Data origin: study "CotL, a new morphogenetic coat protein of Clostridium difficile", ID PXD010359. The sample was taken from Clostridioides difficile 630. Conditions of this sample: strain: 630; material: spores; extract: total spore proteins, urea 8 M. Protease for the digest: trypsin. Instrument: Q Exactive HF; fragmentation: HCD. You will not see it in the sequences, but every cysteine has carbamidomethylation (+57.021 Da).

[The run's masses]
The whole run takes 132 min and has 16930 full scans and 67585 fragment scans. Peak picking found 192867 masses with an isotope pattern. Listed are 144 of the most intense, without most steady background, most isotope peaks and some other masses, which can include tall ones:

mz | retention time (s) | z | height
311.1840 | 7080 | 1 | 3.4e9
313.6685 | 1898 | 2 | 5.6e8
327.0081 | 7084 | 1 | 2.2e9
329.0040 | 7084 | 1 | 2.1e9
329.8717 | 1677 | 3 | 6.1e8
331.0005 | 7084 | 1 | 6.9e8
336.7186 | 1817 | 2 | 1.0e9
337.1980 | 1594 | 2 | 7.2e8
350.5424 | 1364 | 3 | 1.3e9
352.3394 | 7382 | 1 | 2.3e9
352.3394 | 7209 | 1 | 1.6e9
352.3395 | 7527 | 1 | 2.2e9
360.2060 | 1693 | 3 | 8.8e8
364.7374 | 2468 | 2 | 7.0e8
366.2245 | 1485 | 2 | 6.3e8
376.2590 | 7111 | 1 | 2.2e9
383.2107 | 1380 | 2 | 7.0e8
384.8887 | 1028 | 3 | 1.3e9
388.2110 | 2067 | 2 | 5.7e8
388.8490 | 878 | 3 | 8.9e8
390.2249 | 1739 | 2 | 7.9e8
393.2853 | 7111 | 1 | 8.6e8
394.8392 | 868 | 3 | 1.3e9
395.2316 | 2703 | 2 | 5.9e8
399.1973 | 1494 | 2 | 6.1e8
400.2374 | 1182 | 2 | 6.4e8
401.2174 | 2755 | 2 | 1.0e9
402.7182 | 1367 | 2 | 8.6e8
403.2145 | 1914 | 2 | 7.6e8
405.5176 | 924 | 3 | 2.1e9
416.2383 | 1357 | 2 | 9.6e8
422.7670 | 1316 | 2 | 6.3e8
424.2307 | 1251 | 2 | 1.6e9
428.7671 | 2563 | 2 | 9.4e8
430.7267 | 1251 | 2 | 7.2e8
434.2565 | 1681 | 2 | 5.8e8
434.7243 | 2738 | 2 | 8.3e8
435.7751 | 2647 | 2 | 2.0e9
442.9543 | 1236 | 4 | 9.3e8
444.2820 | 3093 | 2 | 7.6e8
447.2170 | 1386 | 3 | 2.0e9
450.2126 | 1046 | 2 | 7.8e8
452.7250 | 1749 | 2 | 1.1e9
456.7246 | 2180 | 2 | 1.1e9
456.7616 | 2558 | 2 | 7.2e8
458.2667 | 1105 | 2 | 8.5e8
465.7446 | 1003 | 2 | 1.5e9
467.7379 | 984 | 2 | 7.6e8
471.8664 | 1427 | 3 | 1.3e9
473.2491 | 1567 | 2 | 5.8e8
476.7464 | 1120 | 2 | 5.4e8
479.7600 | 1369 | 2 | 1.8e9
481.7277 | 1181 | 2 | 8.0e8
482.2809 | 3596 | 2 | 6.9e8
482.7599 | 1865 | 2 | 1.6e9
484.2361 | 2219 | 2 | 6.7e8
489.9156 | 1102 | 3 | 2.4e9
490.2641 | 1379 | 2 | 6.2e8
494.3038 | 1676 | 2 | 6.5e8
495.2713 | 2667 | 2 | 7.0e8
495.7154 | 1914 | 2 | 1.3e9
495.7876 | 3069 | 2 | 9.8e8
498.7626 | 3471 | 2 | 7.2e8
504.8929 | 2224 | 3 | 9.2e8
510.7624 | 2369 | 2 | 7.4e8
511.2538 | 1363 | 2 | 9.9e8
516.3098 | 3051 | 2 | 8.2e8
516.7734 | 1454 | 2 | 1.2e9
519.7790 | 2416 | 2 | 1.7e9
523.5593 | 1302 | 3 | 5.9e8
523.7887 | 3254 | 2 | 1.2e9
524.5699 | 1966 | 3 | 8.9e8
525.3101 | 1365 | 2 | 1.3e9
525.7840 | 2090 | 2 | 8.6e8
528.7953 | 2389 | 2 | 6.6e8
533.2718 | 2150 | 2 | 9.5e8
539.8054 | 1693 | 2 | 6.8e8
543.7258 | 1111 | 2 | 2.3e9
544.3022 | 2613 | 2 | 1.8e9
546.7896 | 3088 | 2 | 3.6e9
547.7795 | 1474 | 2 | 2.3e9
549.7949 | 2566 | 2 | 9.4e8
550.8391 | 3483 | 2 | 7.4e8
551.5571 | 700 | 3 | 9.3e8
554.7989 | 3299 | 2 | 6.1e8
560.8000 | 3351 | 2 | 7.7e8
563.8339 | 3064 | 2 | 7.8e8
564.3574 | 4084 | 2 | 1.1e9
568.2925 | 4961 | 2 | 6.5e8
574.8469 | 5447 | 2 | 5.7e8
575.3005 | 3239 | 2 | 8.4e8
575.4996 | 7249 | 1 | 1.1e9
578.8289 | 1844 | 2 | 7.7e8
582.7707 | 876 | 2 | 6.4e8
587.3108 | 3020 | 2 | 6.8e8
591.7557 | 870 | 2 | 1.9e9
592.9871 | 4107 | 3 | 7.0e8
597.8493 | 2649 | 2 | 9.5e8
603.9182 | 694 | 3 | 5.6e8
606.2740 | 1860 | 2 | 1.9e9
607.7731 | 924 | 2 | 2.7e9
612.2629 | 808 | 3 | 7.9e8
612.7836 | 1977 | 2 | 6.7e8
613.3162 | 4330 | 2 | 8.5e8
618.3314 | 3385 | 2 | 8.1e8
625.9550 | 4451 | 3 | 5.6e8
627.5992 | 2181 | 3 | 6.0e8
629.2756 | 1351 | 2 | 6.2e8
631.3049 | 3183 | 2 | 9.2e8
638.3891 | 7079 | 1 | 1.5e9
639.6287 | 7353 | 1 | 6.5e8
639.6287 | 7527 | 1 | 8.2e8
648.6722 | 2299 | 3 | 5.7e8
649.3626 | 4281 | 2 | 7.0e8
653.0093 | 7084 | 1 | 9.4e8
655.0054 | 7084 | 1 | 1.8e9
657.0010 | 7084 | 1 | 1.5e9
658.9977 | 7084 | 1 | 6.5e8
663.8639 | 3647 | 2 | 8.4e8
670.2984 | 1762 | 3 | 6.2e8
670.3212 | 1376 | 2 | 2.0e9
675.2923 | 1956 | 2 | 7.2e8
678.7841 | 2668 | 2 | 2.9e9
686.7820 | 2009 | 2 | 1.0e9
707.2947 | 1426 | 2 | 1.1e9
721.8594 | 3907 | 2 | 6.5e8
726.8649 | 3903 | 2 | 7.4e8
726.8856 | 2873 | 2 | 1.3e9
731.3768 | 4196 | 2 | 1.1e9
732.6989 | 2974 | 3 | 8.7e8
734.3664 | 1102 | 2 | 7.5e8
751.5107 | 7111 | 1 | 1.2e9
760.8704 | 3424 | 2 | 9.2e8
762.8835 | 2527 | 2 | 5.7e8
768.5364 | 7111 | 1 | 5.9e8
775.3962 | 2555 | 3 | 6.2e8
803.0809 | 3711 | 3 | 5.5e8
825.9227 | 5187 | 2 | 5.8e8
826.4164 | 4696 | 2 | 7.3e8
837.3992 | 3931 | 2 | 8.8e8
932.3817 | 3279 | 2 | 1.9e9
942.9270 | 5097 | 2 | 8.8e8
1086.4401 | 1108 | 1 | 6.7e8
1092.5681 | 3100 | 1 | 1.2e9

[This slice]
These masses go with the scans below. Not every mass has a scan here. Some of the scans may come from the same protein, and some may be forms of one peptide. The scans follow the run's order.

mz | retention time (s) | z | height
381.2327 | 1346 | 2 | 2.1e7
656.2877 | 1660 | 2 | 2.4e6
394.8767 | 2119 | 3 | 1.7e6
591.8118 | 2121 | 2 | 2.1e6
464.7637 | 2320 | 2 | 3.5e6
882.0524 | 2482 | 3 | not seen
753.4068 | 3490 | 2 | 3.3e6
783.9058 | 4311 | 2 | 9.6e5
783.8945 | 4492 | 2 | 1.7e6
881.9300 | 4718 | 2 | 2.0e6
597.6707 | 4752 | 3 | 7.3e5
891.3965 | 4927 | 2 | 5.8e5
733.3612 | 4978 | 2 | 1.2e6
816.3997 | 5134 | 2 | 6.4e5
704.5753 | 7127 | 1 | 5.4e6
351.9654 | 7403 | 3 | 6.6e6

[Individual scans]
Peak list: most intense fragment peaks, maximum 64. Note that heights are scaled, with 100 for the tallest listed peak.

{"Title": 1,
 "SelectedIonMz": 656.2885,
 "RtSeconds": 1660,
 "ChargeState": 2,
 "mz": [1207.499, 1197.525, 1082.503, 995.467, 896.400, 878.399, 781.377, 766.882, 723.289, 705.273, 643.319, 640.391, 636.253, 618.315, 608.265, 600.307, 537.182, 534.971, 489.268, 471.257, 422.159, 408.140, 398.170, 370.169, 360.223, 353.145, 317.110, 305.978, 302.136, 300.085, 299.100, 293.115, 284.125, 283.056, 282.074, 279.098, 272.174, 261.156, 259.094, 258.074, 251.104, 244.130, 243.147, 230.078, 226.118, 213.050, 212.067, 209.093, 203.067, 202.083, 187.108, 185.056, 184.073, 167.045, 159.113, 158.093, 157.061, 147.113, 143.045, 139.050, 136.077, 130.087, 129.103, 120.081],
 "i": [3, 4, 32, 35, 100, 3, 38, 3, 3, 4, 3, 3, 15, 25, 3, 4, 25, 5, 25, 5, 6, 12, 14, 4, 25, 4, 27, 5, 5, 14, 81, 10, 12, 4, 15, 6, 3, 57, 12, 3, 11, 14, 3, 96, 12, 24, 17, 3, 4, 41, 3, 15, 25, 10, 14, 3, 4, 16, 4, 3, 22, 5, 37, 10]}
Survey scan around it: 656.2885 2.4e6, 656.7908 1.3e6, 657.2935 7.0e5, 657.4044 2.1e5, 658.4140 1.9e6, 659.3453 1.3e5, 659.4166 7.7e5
Interpretation: NDSVDYEEVNK
Confidence in the match: very high
Competing matches: none
Annotation: 896.400 is y7; 230.078 is b2; 299.100 is b3-H2O; 261.156 is y2; 202.083 is a2; 781.377 is y6; 129.103 is y1-H2O; 995.467 is y8; 1082.503 is y9; 317.110 is b3; 489.268 is y4; 537.182 is internal DYEE; 618.315 is y5; 360.223 is y3; 213.050 is b2-NH3; 136.077 is imm. Y; 212.067 is b2-H2O; 147.113 is y1; 185.056 is internal DS-H2O; 159.113 is internal SV-CO; 244.130 is y2-NH3; 398.170 is b4-H2O; 300.085 is b3-NH3; 284.125 is internal DSV-H2O; 408.140 is internal DYE; 259.094 is internal EE; 251.104 is internal DY-CO; 293.115 is internal YE; 279.098 is internal DY; 422.159 is internal YEE; 130.087 is y1-NH3; 471.257 is y4-H2O; 302.136 is internal DSV; 203.067 is internal DS; 1197.525 is y10; 600.307 is y5-H2O; 187.108 is internal SV; 878.399 is y7-H2O; 243.147 is y2-H2O

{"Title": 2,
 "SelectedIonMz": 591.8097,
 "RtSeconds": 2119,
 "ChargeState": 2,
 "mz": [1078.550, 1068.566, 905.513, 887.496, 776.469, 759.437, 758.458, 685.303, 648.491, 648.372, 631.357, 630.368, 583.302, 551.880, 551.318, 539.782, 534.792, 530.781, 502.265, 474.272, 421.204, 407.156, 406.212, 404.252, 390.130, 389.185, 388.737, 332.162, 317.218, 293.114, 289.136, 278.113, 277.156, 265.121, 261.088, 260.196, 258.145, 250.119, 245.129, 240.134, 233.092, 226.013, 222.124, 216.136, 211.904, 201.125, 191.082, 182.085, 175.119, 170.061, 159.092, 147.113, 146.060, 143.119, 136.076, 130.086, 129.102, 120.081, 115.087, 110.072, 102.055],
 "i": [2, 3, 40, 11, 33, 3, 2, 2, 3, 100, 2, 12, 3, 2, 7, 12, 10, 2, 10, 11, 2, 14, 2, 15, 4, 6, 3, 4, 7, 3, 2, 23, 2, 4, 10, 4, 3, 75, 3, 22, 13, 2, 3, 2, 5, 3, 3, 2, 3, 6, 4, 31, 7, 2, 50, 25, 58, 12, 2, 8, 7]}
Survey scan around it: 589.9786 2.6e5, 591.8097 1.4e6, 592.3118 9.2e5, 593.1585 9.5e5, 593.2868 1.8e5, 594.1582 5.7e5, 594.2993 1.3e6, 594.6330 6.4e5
Interpretation: NYEKPFSGLK
Confidence in the match: very high
Competing matches: none
Annotation: 648.372 is y6; 250.119 is a2; 129.102 is y1-H2O; 136.076 is imm. Y; 905.513 is y8; 776.469 is y7; 147.113 is y1; 130.086 is y1-NH3; 278.113 is b2; 240.134 is internal EK-H2O; 404.252 is y4; 407.156 is b3; 120.081 is imm. F; 630.368 is y6-H2O; 887.496 is y8-H2O; 261.088 is b2-NH3; 534.792 is y9 2+; 502.265 is internal EKPF; 551.318 is y5; 317.218 is y3; 102.055 is imm. E; 389.185 is internal PFSG; 332.162 is internal PFS; 260.196 is y2; 265.121 is internal YE-CO; 390.130 is b3-NH3; 258.145 is internal EK; 759.437 is y7-NH3; 245.129 is internal PF; 388.737 is y7 2+; 583.302 is prec-NH3 2+; 293.114 is internal YE; 1068.566 is y9; 758.458 is y7-H2O

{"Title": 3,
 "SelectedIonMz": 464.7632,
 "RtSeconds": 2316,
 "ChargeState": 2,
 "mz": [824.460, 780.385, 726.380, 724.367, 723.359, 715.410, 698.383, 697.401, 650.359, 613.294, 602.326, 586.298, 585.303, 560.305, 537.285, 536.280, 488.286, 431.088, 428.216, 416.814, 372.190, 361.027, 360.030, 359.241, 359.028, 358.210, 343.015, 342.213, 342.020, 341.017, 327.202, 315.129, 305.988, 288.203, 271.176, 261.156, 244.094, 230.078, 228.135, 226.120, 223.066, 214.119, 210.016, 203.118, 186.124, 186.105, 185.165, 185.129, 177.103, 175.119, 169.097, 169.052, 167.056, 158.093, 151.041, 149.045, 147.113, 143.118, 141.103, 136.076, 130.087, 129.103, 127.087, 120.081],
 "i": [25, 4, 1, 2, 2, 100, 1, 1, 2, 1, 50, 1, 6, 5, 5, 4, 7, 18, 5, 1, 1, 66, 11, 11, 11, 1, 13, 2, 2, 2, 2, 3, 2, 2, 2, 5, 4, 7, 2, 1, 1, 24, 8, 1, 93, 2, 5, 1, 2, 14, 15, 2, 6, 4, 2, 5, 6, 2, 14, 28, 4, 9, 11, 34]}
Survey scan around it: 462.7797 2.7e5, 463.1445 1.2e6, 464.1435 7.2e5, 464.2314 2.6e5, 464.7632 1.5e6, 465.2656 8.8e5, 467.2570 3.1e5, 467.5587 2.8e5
Interpretation: NVINEAIR
Confidence in the match: very high
Competing matches: none
Annotation: 715.410 is y6; 186.124 is a2; 602.326 is y5; 214.119 is b2; 175.119 is y1; 359.241 is y3; 488.286 is y4; 585.303 is y5-NH3; 428.216 is internal INEA; 244.094 is internal NE; 158.093 is y1-NH3; 315.129 is internal NEA; 342.213 is y3-NH3; 228.135 is internal IN; 271.176 is y2-NH3; 327.202 is b3; 288.203 is y2; 698.383 is y6-NH3; 697.401 is y6-H2O; 185.129 is internal AI; 358.210 is y6 2+

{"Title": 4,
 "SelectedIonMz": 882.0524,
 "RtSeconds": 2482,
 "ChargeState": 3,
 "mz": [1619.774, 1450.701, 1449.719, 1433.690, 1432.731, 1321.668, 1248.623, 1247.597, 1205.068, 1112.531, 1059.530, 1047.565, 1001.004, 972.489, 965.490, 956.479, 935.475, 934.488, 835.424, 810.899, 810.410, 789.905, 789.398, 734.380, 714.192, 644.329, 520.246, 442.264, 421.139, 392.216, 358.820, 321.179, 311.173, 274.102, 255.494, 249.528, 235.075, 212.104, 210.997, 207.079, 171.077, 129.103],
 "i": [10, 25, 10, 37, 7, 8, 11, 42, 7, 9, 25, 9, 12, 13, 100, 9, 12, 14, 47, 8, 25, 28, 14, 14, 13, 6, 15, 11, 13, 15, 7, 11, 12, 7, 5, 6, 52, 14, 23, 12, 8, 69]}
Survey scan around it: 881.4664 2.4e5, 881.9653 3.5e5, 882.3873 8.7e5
Interpretation: none found

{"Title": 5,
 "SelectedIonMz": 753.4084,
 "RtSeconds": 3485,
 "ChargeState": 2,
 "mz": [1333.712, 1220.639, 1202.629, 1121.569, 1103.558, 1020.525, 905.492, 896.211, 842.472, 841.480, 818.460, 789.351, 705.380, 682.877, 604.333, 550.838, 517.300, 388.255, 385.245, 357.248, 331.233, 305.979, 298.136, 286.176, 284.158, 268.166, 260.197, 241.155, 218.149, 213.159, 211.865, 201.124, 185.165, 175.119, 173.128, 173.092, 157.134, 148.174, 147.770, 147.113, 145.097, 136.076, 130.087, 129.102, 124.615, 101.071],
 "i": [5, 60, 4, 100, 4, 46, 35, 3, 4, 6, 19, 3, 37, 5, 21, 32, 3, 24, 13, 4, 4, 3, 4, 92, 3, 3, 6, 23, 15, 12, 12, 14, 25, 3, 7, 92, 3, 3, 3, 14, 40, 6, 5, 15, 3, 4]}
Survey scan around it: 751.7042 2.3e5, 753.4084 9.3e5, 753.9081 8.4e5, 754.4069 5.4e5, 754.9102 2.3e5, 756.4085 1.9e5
Interpretation: TAIVTDSITSEGLAK
Confidence in the match: very high
Competing matches: none
Annotation: 1121.569 is y11; 286.176 is b3; 173.092 is b2; 1220.639 is y12; 1020.525 is y10; 145.097 is a2; 705.380 is y7; 905.492 is y9; 185.165 is internal IV-CO; 388.255 is y4; 604.333 is y6; 818.460 is y8; 129.102 is y1-H2O; 218.149 is y2; 147.113 is y1; 201.124 is y2-NH3; 385.245 is b4; 213.159 is internal IV; 1333.712 is y13; 130.087 is y1-NH3; 1103.558 is y11-H2O; 357.248 is a4; 1202.629 is y12-H2O; 331.233 is y3; 517.300 is y5; 268.166 is b3-H2O

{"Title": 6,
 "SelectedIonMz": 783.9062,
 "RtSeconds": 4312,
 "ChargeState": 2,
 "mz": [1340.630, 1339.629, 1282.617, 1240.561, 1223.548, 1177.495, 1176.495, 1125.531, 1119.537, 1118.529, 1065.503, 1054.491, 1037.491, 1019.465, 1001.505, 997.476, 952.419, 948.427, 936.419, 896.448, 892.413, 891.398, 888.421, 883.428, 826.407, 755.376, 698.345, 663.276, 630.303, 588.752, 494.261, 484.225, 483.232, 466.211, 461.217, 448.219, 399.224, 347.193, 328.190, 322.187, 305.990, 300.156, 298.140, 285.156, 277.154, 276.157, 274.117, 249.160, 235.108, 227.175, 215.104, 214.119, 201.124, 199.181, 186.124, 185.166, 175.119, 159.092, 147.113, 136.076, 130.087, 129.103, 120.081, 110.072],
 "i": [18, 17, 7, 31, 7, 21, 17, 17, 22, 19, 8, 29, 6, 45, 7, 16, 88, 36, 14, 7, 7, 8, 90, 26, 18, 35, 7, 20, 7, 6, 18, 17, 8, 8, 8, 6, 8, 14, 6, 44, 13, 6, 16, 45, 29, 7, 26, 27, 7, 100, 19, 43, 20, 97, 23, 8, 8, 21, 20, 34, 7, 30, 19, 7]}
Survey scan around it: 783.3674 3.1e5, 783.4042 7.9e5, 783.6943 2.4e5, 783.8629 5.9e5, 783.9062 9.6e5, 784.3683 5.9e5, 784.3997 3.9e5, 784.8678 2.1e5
Interpretation: ILVDAGNGAGGFFAEK selected as M+1
Confidence in the match: very high
Competing matches: none
Annotation: 227.175 is b2; 199.181 is a2; 755.376 is y7; 1240.561 is y13; 129.103 is y1-H2O; 1054.491 is y11; 883.428 is y9; 147.113 is y1; 120.081 is imm. F; 494.261 is y4; 826.407 is y8; 1340.630 is y14 13C; 1125.531 is y12; 1339.629 is y14; 997.476 is y10; 347.193 is y3; 399.224 is internal LVDA; 698.345 is y6; 276.157 is y2; 130.087 is y1-NH3; 328.190 is internal LVD

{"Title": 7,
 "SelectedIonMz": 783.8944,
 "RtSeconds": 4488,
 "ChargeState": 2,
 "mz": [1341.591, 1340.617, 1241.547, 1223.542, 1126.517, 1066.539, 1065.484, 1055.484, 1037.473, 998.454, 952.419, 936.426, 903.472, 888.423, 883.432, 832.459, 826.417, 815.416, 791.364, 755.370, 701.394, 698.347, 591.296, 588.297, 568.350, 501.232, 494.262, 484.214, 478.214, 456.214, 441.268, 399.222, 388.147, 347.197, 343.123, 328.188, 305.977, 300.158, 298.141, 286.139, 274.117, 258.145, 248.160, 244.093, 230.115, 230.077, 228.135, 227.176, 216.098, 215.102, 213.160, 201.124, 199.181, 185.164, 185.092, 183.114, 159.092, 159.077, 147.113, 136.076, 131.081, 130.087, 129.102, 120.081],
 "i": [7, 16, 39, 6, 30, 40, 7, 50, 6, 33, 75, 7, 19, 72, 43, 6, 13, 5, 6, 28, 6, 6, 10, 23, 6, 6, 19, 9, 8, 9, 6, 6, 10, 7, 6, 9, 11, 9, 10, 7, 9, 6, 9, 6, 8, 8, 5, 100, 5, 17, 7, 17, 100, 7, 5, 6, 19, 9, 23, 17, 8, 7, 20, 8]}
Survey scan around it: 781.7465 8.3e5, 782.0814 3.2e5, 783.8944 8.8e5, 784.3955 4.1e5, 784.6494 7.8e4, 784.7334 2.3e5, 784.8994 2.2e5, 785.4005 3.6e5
Interpretation: ILVDAGN[Deamidated]GAGGFFAEK
Confidence in the match: very high
Competing matches: none
Annotation: 199.181 is a2; 227.176 is b2; 1055.484 is y11; 883.432 is y9; 1241.547 is y13; 998.454 is y10; 1126.517 is y12; 755.370 is y7; 147.113 is y1; 129.102 is y1-H2O; 494.262 is y4; 215.102 is internal VD; 1340.617 is y14; 826.417 is y8; 328.188 is internal LVD; 120.081 is imm. F; 230.077 is internal GN[Deamidated]G; 286.139 is internal VDA; 347.197 is y3; 130.087 is y1-NH3; 185.164 is internal LV-CO; 213.160 is internal LV; 399.222 is internal LVDA; 1037.473 is y11-H2O; 1223.542 is y13-H2O; 258.145 is y2-H2O; 698.347 is y6; 441.268 is b4; 244.093 is internal DAG

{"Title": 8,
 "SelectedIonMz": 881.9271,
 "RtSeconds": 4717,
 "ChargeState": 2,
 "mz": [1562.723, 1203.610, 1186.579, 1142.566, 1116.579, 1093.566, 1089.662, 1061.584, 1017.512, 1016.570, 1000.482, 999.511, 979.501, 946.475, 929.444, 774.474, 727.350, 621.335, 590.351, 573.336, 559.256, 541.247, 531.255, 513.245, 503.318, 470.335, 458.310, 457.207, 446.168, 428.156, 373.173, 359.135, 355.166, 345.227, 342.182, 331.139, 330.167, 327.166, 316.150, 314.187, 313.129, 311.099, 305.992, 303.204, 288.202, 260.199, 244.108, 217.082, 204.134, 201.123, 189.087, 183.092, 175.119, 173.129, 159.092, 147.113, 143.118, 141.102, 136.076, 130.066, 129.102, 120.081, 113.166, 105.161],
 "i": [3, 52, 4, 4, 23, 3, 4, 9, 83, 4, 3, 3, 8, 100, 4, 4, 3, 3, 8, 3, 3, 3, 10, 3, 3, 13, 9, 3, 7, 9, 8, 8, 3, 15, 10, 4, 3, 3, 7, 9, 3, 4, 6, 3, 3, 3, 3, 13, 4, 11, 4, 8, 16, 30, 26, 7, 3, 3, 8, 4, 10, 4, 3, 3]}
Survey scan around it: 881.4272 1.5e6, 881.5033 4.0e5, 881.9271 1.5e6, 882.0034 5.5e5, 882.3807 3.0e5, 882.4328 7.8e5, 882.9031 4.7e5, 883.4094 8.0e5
Interpretation: SIDGWSVAPNNFEGIR selected as M+1
Confidence in the match: high
Competing matches: none
Annotation: 946.475 is y8; 1017.512 is y9; 1203.610 is y11; 173.129 is a2; 159.092 is imm. W; 1116.579 is y10; 175.119 is y1; 345.227 is y3; 201.123 is b2; 531.255 is a5; 359.135 is internal DGW; 373.173 is b4; 446.168 is internal DGWS; 316.150 is b3; 331.139 is internal GWS; 1186.579 is y11-NH3; 929.444 is y8-NH3; 120.081 is imm. F; 313.129 is internal GWS-H2O; 621.335 is y5; 559.256 is b5; 244.108 is internal GW; 1000.482 is y9-NH3; 288.202 is y2

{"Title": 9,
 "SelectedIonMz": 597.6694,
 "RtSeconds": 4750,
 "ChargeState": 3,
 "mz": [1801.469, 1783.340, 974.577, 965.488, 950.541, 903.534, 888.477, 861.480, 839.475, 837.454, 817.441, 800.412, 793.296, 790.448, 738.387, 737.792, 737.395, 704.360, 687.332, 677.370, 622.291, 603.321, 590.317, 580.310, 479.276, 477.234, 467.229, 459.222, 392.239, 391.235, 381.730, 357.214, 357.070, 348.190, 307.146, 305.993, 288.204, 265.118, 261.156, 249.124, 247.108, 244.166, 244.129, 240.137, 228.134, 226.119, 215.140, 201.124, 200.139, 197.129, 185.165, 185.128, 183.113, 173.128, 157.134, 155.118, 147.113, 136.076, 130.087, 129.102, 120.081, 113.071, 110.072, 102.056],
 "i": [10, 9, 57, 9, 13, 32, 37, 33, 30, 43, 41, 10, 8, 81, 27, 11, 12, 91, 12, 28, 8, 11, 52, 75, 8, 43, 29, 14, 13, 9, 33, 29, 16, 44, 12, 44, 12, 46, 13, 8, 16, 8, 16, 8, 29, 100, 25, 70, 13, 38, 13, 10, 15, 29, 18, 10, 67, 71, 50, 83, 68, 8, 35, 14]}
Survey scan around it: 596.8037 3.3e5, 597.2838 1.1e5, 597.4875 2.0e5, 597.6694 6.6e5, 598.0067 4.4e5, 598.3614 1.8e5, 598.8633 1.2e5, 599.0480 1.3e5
Interpretation: ISLHEPLLALNIESNK
Confidence in the match: very high
Competing matches: none
Annotation: 704.360 is y6; 129.102 is y1-H2O; 790.448 is b7; 580.310 is b5; 201.124 is b2; 147.113 is y1; 974.577 is b9; 590.317 is y5; 130.087 is y1-NH3; 348.190 is y3; 477.234 is y4; 817.441 is y7; 888.477 is y8; 110.072 is imm. H; 903.534 is b8; 839.475 is y15 2+; 467.229 is internal SLHE; 173.128 is a2; 228.134 is internal LN; 677.370 is b6; 157.134 is internal LA-CO; 244.129 is y2-NH3; 183.113 is b2-H2O; 102.056 is imm. E; 459.222 is y4-H2O; 200.139 is internal LN-CO; 261.156 is y2; 687.332 is y6-NH3; 800.412 is y7-NH3; 185.128 is internal LA

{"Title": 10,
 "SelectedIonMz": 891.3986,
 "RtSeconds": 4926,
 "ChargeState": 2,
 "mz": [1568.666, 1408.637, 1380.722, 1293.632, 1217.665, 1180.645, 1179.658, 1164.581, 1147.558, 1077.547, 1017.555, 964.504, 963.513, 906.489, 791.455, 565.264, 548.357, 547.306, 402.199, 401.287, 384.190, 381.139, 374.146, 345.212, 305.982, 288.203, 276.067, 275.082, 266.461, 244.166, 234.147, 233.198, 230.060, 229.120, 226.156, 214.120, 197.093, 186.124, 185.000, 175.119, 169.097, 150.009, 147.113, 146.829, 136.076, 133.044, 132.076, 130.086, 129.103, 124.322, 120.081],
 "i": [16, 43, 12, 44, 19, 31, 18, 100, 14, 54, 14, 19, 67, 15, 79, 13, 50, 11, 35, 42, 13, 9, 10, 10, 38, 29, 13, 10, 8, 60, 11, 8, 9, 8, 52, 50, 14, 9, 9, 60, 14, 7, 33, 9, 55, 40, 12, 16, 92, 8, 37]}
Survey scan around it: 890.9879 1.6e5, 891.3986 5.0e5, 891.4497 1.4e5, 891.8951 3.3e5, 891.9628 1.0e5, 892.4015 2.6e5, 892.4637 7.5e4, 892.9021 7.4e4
Interpretation: VNCDESNGDGWFLLR
Confidence in the match: very high
Competing matches: none
Annotation: 1164.581 is y10; 791.455 is y6; 963.513 is y8; 175.119 is y1; 1077.547 is y9; 214.120 is b2; 548.357 is y4; 1293.632 is y11; 1408.637 is y12; 401.287 is y3; 133.044 is imm. C(cam); 120.081 is imm. F; 288.203 is y2; 1568.666 is y13; 906.489 is y7; 197.093 is b2-NH3; 1147.558 is y10-NH3; 276.067 is internal CD; 275.082 is internal NC; 374.146 is b3; 186.124 is a2

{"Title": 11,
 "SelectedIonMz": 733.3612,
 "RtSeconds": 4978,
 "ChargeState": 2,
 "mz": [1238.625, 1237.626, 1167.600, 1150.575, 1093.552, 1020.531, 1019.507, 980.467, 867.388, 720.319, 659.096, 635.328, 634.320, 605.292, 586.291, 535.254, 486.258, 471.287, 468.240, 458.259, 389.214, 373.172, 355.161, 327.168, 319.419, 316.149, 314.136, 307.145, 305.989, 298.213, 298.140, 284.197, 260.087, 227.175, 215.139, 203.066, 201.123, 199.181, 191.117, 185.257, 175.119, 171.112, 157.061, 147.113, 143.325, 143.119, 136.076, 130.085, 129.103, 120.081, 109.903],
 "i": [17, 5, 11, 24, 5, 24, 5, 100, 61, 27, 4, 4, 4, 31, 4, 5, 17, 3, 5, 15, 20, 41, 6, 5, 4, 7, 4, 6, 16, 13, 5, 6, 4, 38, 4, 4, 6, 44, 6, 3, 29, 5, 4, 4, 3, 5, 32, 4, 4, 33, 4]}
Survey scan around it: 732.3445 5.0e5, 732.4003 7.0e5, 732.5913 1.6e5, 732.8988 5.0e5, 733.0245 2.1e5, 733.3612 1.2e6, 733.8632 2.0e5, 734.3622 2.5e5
Interpretation: SDLGIIFDTDVDR
Confidence in the match: very high
Competing matches: none
Annotation: 980.467 is y8; 867.388 is y7; 373.172 is b4; 120.081 is imm. F; 605.292 is y5; 175.119 is y1; 720.319 is y6; 1150.575 is y10; 389.214 is y3; 486.258 is b5; 458.259 is a5; 316.149 is b3; 355.161 is b4-H2O; 284.197 is internal LGI; 298.140 is b3-H2O; 171.112 is internal LG; 468.240 is b5-H2O; 143.119 is internal LG-CO; 1093.552 is y9; 203.066 is b2
Further peaks fit a co-eluting peptide: IIAFGGGTIVDICK, charge 2, m/z 732.40; its peaks: 147.113 is y1; 227.175 is b2; 298.213 is b3; 307.145 is y2; 535.254 is y4; 634.320 is y5; 1237.626 is y12

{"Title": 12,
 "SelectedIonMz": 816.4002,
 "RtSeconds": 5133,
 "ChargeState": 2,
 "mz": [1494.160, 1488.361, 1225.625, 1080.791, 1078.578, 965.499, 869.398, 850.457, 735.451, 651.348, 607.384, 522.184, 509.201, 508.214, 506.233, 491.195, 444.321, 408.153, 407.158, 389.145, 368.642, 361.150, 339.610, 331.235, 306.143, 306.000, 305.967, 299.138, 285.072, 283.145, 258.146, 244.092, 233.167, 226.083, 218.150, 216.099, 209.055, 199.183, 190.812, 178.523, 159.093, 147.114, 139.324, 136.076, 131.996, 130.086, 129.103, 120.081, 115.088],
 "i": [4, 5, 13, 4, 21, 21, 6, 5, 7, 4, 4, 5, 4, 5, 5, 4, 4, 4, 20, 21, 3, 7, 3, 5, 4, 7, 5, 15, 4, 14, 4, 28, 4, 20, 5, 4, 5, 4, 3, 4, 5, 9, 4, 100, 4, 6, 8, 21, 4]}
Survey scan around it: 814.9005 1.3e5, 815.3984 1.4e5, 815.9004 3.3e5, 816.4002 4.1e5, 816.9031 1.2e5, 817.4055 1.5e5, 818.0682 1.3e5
Interpretation: ENYFLDDGAYLIAK
Confidence in the match: very high
Competing matches: none
Annotation: 136.076 is imm. Y; 244.092 is b2; 1078.578 is y10; 389.145 is b3-H2O; 120.081 is imm. F; 965.499 is y9; 226.083 is b2-H2O; 407.158 is b3; 147.114 is y1; 129.103 is y1-H2O; 735.451 is y7; 130.086 is y1-NH3; 218.150 is y2; 331.235 is y3; 850.457 is y8; 444.321 is y4; 607.384 is y5; 216.099 is a2

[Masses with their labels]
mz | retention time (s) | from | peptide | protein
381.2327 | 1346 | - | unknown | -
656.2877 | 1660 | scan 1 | NDSVDYEEVNK | Phosphohexomutase (Q185J2)
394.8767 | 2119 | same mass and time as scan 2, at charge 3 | NYEKPFSGLK | Phosphohexomutase (Q185J2)
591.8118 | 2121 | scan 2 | NYEKPFSGLK | Phosphohexomutase (Q185J2)
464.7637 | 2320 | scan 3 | NVINEAIR | Phosphohexomutase (Q185J2)
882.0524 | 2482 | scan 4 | unknown | -
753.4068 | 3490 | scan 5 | TAIVTDSITSEGLAK | Phosphohexomutase (Q185J2)
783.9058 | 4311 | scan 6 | ILVDAGNGAGGFFAEK selected as M+1 | Phosphohexomutase (Q185J2)
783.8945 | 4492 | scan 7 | ILVDAGN[Deamidated]GAGGFFAEK | Phosphohexomutase (Q185J2)
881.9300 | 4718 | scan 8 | SIDGWSVAPNNFEGIR selected as M+1 | Phosphohexomutase (Q185J2)
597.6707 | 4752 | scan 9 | ISLHEPLLALNIESNK | Phosphohexomutase (Q185J2)
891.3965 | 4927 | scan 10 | VNCDESNGDGWFLLR | Phosphohexomutase (Q185J2)
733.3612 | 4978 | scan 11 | SDLGIIFDTDVDR | Phosphohexomutase (Q185J2)
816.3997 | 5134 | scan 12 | ENYFLDDGAYLIAK | Phosphohexomutase (Q185J2)
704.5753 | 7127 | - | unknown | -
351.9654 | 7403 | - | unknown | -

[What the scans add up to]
- Scans 1, 2, 3, 5, 6, 7, 8, 9, 10, 11 and 12: 10 peptides of Phosphohexomutase (CD630_23180, Q185J2). These scans cover residues 146-156, 186-211, 257-269, 300-314, 332-339, 361-374 and 431-477 of its 500 residues.